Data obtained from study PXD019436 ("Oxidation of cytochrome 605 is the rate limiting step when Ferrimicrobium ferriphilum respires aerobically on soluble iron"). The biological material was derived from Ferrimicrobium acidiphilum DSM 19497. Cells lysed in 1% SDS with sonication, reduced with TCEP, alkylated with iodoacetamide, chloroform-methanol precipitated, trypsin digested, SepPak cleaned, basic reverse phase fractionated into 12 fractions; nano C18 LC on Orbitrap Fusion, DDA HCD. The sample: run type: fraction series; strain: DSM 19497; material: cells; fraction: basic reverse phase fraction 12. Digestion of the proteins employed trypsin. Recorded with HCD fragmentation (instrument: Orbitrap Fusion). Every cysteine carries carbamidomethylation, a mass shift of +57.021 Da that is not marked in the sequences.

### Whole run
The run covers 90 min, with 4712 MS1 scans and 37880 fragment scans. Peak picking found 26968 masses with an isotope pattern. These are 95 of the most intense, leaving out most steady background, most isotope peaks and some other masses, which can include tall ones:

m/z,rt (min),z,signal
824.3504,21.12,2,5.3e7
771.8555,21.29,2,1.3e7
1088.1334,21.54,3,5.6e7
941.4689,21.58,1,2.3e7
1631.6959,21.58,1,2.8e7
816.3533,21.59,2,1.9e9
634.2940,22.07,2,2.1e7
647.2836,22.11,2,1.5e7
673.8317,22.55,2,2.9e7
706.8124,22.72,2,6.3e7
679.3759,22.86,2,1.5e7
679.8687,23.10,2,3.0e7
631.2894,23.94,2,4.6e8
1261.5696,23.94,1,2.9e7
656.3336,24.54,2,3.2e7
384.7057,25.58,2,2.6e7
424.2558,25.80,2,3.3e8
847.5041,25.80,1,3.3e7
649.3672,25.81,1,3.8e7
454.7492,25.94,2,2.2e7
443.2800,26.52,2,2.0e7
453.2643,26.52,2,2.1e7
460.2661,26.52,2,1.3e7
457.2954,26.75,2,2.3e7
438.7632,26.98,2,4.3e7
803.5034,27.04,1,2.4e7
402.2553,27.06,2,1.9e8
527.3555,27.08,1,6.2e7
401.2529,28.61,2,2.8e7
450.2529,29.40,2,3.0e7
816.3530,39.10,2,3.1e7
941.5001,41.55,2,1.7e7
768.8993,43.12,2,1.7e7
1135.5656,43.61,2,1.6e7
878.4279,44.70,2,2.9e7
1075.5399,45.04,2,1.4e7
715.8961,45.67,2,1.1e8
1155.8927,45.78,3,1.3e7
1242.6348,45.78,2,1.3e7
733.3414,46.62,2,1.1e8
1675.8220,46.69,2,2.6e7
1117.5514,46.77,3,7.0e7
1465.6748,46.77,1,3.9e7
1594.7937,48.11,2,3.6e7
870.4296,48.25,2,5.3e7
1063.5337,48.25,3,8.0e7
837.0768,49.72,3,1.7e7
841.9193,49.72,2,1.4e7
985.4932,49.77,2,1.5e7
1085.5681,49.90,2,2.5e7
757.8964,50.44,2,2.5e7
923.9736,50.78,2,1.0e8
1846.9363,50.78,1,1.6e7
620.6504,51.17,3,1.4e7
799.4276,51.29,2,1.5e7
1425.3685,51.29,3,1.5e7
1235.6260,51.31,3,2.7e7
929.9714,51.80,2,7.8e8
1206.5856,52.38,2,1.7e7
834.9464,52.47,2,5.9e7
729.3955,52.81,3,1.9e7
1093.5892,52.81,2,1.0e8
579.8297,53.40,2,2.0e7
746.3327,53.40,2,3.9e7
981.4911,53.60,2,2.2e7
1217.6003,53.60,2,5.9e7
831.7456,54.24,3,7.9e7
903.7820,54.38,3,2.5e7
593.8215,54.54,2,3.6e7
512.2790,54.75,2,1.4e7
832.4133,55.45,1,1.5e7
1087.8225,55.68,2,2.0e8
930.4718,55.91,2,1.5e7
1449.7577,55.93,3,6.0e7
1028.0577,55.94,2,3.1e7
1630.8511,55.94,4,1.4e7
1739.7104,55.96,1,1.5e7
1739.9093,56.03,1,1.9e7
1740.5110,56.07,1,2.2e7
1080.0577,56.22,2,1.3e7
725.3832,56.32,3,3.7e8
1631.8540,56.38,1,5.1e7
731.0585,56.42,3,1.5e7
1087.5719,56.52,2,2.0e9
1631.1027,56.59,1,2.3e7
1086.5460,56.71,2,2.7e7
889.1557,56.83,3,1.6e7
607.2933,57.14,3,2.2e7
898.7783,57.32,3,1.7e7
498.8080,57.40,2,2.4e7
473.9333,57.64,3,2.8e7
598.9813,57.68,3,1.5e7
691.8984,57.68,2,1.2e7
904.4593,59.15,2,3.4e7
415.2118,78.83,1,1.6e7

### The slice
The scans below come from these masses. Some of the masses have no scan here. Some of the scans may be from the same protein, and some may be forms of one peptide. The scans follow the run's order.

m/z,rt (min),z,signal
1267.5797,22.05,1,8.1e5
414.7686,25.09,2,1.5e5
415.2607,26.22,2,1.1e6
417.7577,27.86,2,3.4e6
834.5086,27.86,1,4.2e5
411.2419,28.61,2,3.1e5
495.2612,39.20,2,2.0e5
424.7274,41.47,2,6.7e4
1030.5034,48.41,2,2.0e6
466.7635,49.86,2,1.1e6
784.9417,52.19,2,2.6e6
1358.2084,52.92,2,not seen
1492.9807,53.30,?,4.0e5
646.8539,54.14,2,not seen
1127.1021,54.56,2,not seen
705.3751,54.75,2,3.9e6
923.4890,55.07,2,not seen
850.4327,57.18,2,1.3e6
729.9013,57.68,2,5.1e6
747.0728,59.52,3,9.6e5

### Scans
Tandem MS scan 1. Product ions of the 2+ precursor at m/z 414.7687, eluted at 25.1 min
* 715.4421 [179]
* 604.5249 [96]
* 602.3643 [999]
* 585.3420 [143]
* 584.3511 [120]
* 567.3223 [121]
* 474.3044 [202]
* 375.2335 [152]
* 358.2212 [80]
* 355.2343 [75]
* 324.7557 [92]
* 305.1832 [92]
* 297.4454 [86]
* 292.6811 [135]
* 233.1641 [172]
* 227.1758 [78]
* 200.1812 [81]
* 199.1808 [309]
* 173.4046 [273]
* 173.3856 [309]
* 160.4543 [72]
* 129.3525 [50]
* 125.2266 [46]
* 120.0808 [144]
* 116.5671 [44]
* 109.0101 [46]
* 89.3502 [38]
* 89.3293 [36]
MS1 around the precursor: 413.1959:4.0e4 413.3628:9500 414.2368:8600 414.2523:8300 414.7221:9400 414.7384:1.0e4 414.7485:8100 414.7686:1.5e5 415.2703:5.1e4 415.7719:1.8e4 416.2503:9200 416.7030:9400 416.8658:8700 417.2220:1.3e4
Peak assignments: 602.3643 -> y5; 199.1808 -> a2; 474.3044 -> y4; 715.4421 -> y6; 375.2335 -> y3; 585.3420 -> y5-17; 292.6811 -> y5-18^2; 584.3511 -> y5-18; 358.2212 -> y6^2; 227.1758 -> b2; 355.2343 -> b3
Best match: IIQVLSR
Estimated confidence: 98%
Next best: none
Protein: Chaperone protein ClpB (clpB, A0A0D8FVV8)

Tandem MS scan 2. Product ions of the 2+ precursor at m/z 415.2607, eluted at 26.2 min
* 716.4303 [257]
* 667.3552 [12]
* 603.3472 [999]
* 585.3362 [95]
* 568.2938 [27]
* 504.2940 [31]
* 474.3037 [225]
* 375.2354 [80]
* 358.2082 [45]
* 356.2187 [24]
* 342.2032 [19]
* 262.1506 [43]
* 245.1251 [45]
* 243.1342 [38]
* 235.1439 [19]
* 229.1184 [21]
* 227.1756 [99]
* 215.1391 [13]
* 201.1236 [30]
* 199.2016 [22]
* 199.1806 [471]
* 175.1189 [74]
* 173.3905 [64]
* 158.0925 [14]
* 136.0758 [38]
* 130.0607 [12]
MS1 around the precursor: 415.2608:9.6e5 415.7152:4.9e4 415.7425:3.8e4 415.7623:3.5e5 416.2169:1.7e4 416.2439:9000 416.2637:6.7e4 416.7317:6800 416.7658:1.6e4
Compared with scan 1, this peptide measures about 0.98 Da heavier. Recurring here: scan 1's b2, y3 and y4. Shifted by that mass: scan 1's b3 to 356.2187, y5 to 603.3472, y6 to 716.4303.
Peak assignments: 603.3472 -> y5; 199.1806 -> a2; 716.4303 -> y6; 474.3037 -> y4; 227.1756 -> b2; 585.3362 -> y5-18; 375.2354 -> y3; 175.1189 -> y1; 358.2082 -> y3-17; 245.1251 -> y2-17; 262.1506 -> y2; 243.1342 -> int IQ[Deamidated]; 201.1236 -> int LS; 356.2187 -> b3; 229.1184 -> int Q[Deamidated]V; 342.2032 -> int IQ[Deamidated]V; 158.0925 -> y1-17; 215.1391 -> int IQ[Deamidated]-28
Best match: IIQ[Deamidated]VLSR
Estimated confidence: 99%
Next best: none
Protein: Chaperone protein ClpB (clpB, A0A0D8FVV8)

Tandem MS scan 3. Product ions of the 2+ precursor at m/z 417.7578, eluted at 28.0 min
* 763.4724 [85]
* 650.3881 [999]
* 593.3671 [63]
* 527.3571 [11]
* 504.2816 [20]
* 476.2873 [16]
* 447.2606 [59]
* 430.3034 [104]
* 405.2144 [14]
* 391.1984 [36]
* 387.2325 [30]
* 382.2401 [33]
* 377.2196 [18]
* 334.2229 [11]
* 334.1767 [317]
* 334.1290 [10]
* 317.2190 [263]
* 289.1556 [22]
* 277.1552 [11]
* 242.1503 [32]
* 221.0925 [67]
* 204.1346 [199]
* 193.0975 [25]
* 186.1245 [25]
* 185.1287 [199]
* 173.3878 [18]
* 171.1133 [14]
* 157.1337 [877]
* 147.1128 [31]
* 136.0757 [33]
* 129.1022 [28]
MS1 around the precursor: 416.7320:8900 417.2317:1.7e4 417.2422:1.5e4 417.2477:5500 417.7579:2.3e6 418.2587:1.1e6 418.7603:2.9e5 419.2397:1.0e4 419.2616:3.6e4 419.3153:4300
Peak assignments: 650.3881 -> y6; 157.1337 -> a2; 334.1767 -> int LGY; 317.2190 -> y3; 185.1287 -> b2; 204.1346 -> y2; 430.3034 -> y4; 763.4724 -> y7; 221.0925 -> int GY; 593.3671 -> y5; 447.2606 -> int LGYI; 136.0757 -> immonium Y; 382.2401 -> y7^2; 242.1503 -> b3; 147.1128 -> y1; 129.1022 -> y1-18; 186.1245 -> y2-18; 193.0975 -> int GY-28; 377.2196 -> a4; 405.2144 -> b4; 171.1133 -> int LG; 277.1552 -> int YI
Best match: ALGYIIGK
Estimated confidence: 99%
Next best: none
Protein: Uncharacterized protein (FEAC_13850, A0A0D8FUC5)

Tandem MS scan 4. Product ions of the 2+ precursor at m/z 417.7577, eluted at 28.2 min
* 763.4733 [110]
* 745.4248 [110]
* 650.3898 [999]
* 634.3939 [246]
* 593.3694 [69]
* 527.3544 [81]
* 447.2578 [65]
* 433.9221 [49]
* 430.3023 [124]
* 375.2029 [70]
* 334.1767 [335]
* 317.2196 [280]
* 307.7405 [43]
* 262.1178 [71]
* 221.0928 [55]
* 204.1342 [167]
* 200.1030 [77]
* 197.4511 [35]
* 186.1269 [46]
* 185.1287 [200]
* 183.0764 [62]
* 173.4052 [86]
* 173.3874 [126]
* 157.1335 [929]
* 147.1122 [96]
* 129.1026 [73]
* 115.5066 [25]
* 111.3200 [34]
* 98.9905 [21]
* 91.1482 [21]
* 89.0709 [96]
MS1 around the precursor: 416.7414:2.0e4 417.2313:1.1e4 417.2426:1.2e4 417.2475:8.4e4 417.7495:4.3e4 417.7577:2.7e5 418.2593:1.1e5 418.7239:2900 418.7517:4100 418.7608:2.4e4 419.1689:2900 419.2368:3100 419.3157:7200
The same precursor as scan 3 and at about the same time. The peaks in common include scan 3's b2, y1, y2, y3, y4, y5, y6 and y7.
Peak assignments: 650.3898 -> y6; 157.1335 -> a2; 334.1767 -> int LGY; 317.2196 -> y3; 185.1287 -> b2; 204.1342 -> y2; 430.3023 -> y4; 763.4733 -> y7; 147.1122 -> y1; 129.1026 -> y1-18; 593.3694 -> y5; 447.2578 -> int LGYI; 221.0928 -> int GY
Best match: ALGYIIGK
Estimated confidence: 99%
Next best: none
Protein: Uncharacterized protein (FEAC_13850, A0A0D8FUC5)

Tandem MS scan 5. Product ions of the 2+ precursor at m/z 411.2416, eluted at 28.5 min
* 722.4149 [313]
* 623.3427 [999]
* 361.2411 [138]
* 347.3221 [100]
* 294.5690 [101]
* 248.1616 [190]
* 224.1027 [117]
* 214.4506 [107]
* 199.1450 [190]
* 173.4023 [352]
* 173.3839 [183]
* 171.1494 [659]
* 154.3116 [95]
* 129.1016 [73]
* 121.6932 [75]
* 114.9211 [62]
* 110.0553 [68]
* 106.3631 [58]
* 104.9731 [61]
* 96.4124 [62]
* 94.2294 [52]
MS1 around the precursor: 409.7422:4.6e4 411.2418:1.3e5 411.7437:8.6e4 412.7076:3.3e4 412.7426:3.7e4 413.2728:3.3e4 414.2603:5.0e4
Peak assignments: 623.3427 -> y5; 171.1494 -> a2; 722.4149 -> y6; 248.1616 -> y2; 199.1450 -> b2; 129.1016 -> y1-18
Best match: VVFDLTK
Estimated confidence: 99%
Next best: none
Protein: D-arabitol-phosphate dehydrogenase (FEAC_14390, A0A0D8FX06)

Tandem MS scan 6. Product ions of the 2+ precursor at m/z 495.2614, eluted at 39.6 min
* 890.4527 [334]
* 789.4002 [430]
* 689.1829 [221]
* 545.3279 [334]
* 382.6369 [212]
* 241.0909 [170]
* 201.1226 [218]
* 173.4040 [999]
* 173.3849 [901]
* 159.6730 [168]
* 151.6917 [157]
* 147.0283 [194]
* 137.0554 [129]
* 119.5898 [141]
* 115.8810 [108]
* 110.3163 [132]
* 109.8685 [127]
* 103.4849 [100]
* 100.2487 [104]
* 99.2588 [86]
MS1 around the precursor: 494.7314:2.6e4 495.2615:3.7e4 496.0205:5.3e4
Peak assignments: 789.4002 -> y7; 545.3279 -> y5; 890.4527 -> y8; 201.1226 -> b2
Best match: VTDEPTVTK
Estimated confidence: 90%
Next best: none
Protein: DUF8094 domain-containing protein (FEAC_28360, A0A0D8FQL1)

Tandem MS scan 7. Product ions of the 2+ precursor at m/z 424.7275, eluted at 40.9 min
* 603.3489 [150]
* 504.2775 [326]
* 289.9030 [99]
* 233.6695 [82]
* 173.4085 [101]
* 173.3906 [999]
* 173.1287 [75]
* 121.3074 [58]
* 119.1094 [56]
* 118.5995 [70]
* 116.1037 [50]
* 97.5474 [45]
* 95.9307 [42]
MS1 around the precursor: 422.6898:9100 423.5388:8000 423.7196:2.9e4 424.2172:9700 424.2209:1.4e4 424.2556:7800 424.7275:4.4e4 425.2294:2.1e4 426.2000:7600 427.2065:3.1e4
Peak assignments: 504.2775 -> y4; 603.3489 -> y5
Best match: SGTVSEIR
Estimated confidence: 85%
Next best: none
Protein: biotin carboxylase (accA1, A0A0D8FYI1)

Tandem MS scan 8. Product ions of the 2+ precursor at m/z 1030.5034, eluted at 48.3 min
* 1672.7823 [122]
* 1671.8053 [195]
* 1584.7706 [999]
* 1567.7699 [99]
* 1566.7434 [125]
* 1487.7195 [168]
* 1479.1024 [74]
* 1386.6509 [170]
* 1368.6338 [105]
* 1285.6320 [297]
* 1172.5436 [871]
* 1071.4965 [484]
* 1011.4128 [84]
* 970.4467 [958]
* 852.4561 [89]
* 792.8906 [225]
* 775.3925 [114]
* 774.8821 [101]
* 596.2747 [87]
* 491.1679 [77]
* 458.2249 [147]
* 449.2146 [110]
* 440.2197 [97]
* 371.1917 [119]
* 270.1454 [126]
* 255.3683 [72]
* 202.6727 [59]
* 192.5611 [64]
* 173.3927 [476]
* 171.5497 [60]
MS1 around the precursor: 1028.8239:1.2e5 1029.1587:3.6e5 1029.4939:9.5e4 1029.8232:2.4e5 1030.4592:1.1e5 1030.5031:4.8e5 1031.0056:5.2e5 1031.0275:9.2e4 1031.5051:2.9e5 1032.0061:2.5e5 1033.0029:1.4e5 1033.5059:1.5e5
Peak assignments: 1584.7706 -> y14; 970.4467 -> y8; 1172.5436 -> y10; 1071.4965 -> y9; 1285.6320 -> y11; 792.8906 -> y14^2; 1671.8053 -> y15; 1487.7195 -> y13; 458.2249 -> b5-18; 270.1454 -> b3-18; 1566.7434 -> y14-18; 371.1917 -> b4-18; 775.3925 -> b8; 449.2146 -> y4; 1567.7699 -> y14-17
Best match: SSLTSPTTLTTPNYFACAK
Estimated confidence: 99%
Next best: none
Protein: Uncharacterized protein (FEAC_28420, A0A0D8FT56)

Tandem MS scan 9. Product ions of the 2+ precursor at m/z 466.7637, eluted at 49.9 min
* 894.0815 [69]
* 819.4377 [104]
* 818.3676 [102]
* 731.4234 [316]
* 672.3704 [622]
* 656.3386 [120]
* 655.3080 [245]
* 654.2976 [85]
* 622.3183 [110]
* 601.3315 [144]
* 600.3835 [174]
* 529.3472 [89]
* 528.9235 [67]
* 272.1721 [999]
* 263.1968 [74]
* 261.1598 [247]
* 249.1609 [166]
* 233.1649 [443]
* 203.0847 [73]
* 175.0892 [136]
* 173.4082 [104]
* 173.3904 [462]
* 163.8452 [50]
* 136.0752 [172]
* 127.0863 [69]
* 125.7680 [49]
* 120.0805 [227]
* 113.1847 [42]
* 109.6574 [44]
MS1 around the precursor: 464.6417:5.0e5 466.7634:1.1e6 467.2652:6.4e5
Peak assignments: 272.1721 -> y2; 672.3704 -> y6; 233.1649 -> a2; 261.1598 -> b2; 120.0805 -> immonium F; 601.3315 -> y5; 819.4377 -> y7
Best match: LFATLDPR
Estimated confidence: 99%
Next best: none
Protein: GTPase HflX (hflX, A0A0D8FWB6)

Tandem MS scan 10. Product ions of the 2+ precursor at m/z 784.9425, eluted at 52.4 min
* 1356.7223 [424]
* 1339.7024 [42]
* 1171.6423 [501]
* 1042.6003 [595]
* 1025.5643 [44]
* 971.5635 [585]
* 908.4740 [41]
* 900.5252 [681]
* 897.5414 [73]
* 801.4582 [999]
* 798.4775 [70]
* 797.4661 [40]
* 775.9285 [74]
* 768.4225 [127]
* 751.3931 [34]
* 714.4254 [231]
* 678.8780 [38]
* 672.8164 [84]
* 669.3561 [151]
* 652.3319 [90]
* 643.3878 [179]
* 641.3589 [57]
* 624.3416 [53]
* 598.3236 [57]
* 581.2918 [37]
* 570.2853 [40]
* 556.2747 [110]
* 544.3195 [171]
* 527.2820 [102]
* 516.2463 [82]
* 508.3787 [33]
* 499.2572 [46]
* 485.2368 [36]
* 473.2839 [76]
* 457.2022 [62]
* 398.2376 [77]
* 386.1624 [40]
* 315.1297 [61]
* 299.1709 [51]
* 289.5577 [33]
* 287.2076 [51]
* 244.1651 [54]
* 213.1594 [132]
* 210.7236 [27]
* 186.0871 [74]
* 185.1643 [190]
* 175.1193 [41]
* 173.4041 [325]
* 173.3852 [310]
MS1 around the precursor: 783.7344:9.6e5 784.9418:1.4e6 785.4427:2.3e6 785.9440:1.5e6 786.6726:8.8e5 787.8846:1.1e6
Peak assignments: 801.4582 -> y8; 900.5252 -> y9; 1042.6003 -> y11; 971.5635 -> y10; 1171.6423 -> y12; 1356.7223 -> y14; 714.4254 -> y7; 185.1643 -> a2; 643.3878 -> y6; 544.3195 -> y5; 669.3561 -> b7; 213.1594 -> b2; 768.4225 -> b8; 527.2820 -> b5; 652.3319 -> b7-17; 398.2376 -> b4; 473.2839 -> y4; 186.0871 -> int GQ; 775.9285 -> parent-18^2; 315.1297 -> int GQE; 641.3589 -> a7; 598.3236 -> b6; 299.1709 -> int IGQ; 1025.5643 -> b11; 1339.7024 -> y14-17; 175.1193 -> y1; 581.2918 -> b6-17; 751.3931 -> b8-17
Best match: VIGQEAAVSAVANAIR
Estimated confidence: 99%
Next best: none
Protein: Chaperone protein ClpB (clpB, A0A0D8FVV8)

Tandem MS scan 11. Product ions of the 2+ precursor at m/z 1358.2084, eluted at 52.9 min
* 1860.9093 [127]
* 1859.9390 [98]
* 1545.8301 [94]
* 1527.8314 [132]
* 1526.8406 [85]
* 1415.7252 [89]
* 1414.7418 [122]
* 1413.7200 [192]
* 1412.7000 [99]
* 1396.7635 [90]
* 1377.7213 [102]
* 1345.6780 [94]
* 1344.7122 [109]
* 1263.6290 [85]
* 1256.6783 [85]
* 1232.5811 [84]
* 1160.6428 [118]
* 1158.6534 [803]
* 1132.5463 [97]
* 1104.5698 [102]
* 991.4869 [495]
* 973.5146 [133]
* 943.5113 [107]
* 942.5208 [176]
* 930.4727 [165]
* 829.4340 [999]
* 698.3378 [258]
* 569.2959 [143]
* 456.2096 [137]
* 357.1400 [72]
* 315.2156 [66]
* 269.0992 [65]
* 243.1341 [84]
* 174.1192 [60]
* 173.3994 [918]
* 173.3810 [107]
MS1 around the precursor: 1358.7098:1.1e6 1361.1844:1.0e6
Peak assignments: no assignments
Best match: unidentified

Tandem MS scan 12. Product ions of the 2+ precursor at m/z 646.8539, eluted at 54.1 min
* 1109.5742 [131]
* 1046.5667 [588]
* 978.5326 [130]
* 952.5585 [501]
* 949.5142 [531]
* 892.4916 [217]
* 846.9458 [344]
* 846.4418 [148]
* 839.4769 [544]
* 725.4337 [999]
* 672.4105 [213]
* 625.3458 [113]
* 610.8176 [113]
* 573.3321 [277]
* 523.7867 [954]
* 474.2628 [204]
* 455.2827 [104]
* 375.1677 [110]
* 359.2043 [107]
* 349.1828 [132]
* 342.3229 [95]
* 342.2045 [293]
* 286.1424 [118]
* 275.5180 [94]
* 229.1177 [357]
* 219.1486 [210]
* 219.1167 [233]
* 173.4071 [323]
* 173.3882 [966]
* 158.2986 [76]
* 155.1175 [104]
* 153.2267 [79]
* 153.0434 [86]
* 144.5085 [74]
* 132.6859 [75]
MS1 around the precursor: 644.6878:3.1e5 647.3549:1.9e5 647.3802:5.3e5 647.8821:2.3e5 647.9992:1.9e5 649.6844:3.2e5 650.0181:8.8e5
Peak assignments: 523.7867 -> y10^2; 1046.5667 -> y10; 949.5142 -> y9; 573.3321 -> y5; 892.4916 -> y8; 672.4105 -> y6; 219.1486 -> a2; 375.1677 -> int PGGY
Best match: FVPGGYVVALDR
Estimated confidence: 99%
Next best: none
Protein: Demethylrebeccamycin-D-glucose O-methyltransferase (rebM, A0A0D8FR46)

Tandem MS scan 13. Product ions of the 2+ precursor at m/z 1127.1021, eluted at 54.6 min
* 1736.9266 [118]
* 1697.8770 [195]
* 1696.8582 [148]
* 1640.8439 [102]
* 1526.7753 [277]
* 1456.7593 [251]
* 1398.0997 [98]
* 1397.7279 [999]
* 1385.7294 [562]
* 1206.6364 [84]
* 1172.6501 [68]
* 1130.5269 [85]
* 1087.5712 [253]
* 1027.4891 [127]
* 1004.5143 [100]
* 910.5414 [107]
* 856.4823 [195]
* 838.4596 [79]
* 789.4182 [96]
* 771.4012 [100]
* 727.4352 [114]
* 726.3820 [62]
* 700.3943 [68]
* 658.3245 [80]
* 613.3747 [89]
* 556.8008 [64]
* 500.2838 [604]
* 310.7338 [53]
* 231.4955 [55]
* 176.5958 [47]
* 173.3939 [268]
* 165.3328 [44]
Peak assignments: 1397.7279 -> y13; 500.2838 -> y4; 1526.7753 -> y14; 856.4823 -> b9; 1696.8582 -> y16; 1736.9266 -> b18-17; 727.4352 -> b8; 910.5414 -> y8; 1640.8439 -> b17; 613.3747 -> y5; 838.4596 -> b9-18; 700.3943 -> y6
Best match: VLSGSLGLEPQ[Deamidated]SSSPLSIPIDR
Estimated confidence: 80%
Next best: none
Protein: DUF8094 domain-containing protein (FEAC_28360, A0A0D8FQL1), if the peptide is right

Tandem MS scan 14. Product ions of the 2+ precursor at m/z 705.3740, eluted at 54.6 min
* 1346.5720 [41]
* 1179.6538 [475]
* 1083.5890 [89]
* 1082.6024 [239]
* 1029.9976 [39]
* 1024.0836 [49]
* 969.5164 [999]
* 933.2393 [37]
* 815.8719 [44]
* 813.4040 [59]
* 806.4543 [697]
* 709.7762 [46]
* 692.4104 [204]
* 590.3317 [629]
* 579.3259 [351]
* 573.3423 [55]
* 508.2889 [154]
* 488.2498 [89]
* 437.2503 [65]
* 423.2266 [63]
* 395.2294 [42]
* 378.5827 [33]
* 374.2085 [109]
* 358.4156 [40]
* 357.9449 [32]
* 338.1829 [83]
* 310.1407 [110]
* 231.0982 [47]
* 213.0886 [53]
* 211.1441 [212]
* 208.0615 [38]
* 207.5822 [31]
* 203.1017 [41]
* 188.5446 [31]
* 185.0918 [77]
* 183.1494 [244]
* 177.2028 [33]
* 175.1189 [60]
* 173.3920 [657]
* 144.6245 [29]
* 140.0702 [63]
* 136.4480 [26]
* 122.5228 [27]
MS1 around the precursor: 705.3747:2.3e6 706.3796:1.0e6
Peak assignments: 969.5164 -> y8; 806.4543 -> y7; 590.3317 -> y10^2; 1179.6538 -> y10; 579.3259 -> y5; 183.1494 -> int PL-28; 1082.6024 -> y9; 211.1441 -> int PL; 692.4104 -> y6; 508.2889 -> y4; 310.1407 -> b3-18; 374.2085 -> int PLY; 488.2498 -> int PLYN; 338.1829 -> y2; 437.2503 -> y3; 423.2266 -> b4-18; 175.1189 -> y1; 213.0886 -> b2-18; 231.0982 -> b2; 203.1017 -> a2
Best match: ETPLYNLAAVYR
Estimated confidence: 99%
Next best: none
Protein: ATP-binding protein (FEAC_07720, A0A0D8FVM5)

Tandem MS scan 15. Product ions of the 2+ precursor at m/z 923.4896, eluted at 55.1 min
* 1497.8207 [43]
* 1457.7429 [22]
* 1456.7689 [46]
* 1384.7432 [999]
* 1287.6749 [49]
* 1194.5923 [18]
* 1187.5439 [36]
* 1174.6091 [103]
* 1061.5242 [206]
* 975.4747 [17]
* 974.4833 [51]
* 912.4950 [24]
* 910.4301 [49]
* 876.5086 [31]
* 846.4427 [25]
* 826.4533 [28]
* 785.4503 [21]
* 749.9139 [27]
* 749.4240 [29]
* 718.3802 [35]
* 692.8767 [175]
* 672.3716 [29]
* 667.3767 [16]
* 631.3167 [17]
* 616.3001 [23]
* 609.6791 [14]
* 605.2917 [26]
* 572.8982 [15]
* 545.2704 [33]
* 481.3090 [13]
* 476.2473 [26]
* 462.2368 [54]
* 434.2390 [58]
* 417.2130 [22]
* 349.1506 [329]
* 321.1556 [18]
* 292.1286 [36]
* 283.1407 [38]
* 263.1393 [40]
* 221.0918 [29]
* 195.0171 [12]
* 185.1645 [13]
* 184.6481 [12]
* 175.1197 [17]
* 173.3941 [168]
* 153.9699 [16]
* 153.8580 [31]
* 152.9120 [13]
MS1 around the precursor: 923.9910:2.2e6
Peak assignments: 1384.7432 -> y12; 349.1506 -> b3; 1061.5242 -> y9; 692.8767 -> y12^2; 1174.6091 -> y10; 434.2390 -> a4; 462.2368 -> b4; 974.4833 -> y8; 1287.6749 -> y11; 1497.8207 -> y13; 718.3802 -> y6; 221.0918 -> b2; 749.4240 -> y13^2; 672.3716 -> b6; 605.2917 -> y5; 476.2473 -> y4; 846.4427 -> y7; 785.4503 -> b7; 321.1556 -> a3; 175.1197 -> y1; 667.3767 -> int PLLSQQ
Best match: YGQIPLLSQQIEEATR
Estimated confidence: 99%
Next best: none
Protein: Chaperone protein ClpB (clpB, A0A0D8FVV8)

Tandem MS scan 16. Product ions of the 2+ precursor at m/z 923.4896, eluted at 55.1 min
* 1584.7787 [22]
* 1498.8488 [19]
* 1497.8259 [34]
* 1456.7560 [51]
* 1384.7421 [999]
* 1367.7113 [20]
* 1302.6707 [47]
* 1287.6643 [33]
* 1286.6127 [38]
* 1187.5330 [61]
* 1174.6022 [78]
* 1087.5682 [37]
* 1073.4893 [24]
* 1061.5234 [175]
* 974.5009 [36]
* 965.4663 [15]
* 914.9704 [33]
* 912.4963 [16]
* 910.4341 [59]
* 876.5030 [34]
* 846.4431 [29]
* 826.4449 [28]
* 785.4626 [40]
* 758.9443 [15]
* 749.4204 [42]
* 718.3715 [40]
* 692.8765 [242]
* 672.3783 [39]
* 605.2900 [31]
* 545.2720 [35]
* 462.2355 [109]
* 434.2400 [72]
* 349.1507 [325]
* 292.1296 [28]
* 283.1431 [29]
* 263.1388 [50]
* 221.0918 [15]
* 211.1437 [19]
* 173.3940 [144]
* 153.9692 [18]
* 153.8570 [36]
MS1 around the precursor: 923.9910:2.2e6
Same precursor as scan 15 and at about the same time. The peaks in common include that scan's y7, y8, y9, y10, y12, y12^2, y13 and y13^2.
Peak assignments: 1384.7421 -> y12; 349.1507 -> b3; 692.8765 -> y12^2; 1061.5234 -> y9; 462.2355 -> b4; 1174.6022 -> y10; 434.2400 -> a4; 749.4204 -> y13^2; 785.4626 -> b7; 718.3715 -> y6; 672.3783 -> b6; 974.5009 -> y8; 1497.8259 -> y13; 914.9704 -> parent-17^2; 605.2900 -> y5; 846.4431 -> y7; 1367.7113 -> y12-17; 211.1437 -> int IP; 221.0918 -> b2
Best match: YGQIPLLSQQIEEATR
Estimated confidence: 99%
Next best: none
Protein: Chaperone protein ClpB (clpB, A0A0D8FVV8)

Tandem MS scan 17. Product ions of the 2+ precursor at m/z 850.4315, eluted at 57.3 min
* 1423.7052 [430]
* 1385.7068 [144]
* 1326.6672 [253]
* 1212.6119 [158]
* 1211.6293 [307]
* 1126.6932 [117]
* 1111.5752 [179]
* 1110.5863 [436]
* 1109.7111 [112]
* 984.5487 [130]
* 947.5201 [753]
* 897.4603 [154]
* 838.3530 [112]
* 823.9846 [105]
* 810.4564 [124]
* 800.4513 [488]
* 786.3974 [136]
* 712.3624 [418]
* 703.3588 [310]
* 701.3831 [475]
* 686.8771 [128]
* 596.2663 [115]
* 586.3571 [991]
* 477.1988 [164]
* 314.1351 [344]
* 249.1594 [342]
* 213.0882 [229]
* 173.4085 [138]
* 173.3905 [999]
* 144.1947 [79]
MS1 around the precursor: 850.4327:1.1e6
Peak assignments: 586.3571 -> y6; 947.5201 -> y9; 800.4513 -> y8; 701.3831 -> y7; 1110.5863 -> y10; 1423.7052 -> y13; 712.3624 -> y13^2; 314.1351 -> int PDT; 249.1594 -> a2; 703.3588 -> y13-18^2; 1211.6293 -> y11; 1326.6672 -> y12; 213.0882 -> int PD; 477.1988 -> int YPDT
Best match: LYPDTYFVDPLGTAK
Estimated confidence: 99%
Next best: none
Protein: Endolytic murein transglycosylase (mltG, A0A0D8FXI7)

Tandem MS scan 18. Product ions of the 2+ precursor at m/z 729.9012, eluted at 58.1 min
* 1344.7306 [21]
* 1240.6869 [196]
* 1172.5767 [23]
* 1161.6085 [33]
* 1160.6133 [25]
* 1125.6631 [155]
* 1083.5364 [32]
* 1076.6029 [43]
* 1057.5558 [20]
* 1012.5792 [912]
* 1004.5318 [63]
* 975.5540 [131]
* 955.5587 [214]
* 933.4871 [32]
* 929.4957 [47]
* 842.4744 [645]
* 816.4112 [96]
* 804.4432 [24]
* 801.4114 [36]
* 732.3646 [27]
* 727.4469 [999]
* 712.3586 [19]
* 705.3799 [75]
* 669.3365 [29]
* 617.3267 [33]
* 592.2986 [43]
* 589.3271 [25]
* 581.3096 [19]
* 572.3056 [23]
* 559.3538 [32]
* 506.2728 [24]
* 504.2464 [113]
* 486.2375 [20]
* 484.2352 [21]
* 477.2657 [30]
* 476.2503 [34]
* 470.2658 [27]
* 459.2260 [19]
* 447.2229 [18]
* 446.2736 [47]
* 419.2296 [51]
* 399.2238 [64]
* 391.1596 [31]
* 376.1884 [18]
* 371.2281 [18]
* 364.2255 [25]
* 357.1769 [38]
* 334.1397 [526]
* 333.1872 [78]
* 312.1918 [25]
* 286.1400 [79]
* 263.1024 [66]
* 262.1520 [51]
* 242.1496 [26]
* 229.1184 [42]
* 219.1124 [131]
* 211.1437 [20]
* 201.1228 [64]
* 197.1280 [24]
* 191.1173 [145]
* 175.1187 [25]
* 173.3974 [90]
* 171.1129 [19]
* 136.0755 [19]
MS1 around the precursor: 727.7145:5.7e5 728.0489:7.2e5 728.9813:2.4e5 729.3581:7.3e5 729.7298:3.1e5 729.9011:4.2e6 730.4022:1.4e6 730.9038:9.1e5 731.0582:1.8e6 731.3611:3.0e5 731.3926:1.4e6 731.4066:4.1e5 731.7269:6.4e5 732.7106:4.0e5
Peak assignments: 727.4469 -> y7; 1012.5792 -> y10; 842.4744 -> y8; 334.1397 -> b3; 955.5587 -> y9; 1240.6869 -> y12; 1125.6631 -> y11; 191.1173 -> a2; 219.1124 -> b2; 504.2464 -> b5; 286.1400 -> int DLG; 333.1872 -> y3; 263.1024 -> int FD; 201.1228 -> int DL-28; 399.2238 -> int DLGI; 262.1520 -> y2; 419.2296 -> a4; 446.2736 -> y4; 229.1184 -> int DL; 476.2503 -> a5; 617.3267 -> b6; 559.3538 -> y5; 732.3646 -> b7; 364.2255 -> y7^2; 175.1187 -> y1; 486.2375 -> b5-18; 171.1129 -> int LG; 447.2229 -> b4; 376.1884 -> int FDL
Best match: AFDLGIDPALIASR
Estimated confidence: 99%
Next best: none
Protein: Ribonuclease D (rnd, A0A0D8FRB8)

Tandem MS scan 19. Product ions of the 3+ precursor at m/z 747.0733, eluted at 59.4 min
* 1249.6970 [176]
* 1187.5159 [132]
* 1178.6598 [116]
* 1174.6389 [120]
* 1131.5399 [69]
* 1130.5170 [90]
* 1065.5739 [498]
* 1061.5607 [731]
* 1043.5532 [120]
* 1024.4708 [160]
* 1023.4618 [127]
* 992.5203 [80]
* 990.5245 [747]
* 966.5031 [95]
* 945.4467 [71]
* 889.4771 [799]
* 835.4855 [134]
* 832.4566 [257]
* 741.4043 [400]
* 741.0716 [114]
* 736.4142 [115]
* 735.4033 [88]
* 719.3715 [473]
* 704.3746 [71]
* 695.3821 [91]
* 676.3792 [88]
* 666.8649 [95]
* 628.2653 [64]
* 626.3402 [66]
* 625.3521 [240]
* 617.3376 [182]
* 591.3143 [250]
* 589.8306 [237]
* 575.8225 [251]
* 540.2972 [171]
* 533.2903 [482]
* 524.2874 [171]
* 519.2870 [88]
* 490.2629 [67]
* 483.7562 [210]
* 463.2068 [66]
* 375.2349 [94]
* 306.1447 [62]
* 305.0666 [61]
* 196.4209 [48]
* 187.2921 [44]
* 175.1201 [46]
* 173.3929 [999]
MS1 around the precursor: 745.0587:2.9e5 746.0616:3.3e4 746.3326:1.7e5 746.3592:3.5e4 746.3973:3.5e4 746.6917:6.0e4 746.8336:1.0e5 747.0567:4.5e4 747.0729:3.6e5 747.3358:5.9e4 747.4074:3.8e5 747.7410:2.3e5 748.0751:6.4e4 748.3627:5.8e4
Peak assignments: 889.4771 -> y8; 990.5245 -> y9; 1061.5607 -> y10; 1065.5739 -> b11; 533.2903 -> b11^2; 719.3715 -> y6; 741.4043 -> parent-17^3; 832.4566 -> y7; 591.3143 -> y5; 625.3521 -> b13^2; 589.8306 -> b12^2; 1249.6970 -> b13; 524.2874 -> b11-18^2; 835.4855 -> b9; 1174.6389 -> y11; 1043.5532 -> y10-18; 1178.6598 -> b12; 741.0716 -> parent-18^3; 666.8649 -> b14-18^2; 375.2349 -> y3; 695.3821 -> b15-18^2; 490.2629 -> y4; 175.1201 -> y1
Best match: VPGRPGSAITEIATGLQTDSLR
Estimated confidence: 99%
Next best: none
Protein: ATP-binding protein (FEAC_07720, A0A0D8FVM5)

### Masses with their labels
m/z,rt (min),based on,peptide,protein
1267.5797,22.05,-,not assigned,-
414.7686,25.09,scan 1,IIQVLSR,clpB
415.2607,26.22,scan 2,IIQ[Deamidated]VLSR,clpB
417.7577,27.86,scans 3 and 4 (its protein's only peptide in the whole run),ALGYIIGK,Uncharacterized protein (A0A0D8FUC5) (rests on one peptide)
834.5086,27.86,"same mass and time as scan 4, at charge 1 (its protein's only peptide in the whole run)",ALGYIIGK,Uncharacterized protein (A0A0D8FUC5) (rests on one peptide)
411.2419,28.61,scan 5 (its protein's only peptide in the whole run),VVFDLTK,D-arabitol-phosphate dehydrogenase (A0A0D8FX06) (rests on one peptide)
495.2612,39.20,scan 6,VTDEPTVTK,DUF8094 domain-containing protein (A0A0D8FQL1)
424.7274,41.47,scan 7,SGTVSEIR,accA1
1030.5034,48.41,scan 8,SSLTSPTTLTTPNYFACAK,Uncharacterized protein (A0A0D8FT56)
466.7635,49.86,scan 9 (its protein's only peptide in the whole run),LFATLDPR,hflX (rests on one peptide)
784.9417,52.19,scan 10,VIGQEAAVSAVANAIR,clpB
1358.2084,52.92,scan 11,not assigned,-
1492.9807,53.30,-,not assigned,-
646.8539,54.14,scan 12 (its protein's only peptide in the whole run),FVPGGYVVALDR,rebM (rests on one peptide)
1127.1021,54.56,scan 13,VLSGSLGLEPQ[Deamidated]SSSPLSIPIDR (uncertain),"DUF8094 domain-containing protein (A0A0D8FQL1), if the peptide is right"
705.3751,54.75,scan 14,ETPLYNLAAVYR,ATP-binding protein (A0A0D8FVM5)
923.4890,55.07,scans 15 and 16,YGQIPLLSQQIEEATR,clpB
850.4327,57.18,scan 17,LYPDTYFVDPLGTAK,mltG
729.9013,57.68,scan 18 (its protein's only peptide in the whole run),AFDLGIDPALIASR,rnd (rests on one peptide)
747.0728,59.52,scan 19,VPGRPGSAITEIATGLQTDSLR,ATP-binding protein (A0A0D8FVM5)

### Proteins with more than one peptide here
- Scans 1, 2, 10, 15 and 16: 3 peptides of Chaperone protein ClpB (clpB, A0A0D8FVV8). These scans cover residues 178-184, 491-506 and 561-576 of its 826 residues.
- Scans 14 and 19: 2 peptides of ATP-binding protein (FEAC_07720, A0A0D8FVM5). These scans cover residues 106-117 and 125-146 of its 427 residues.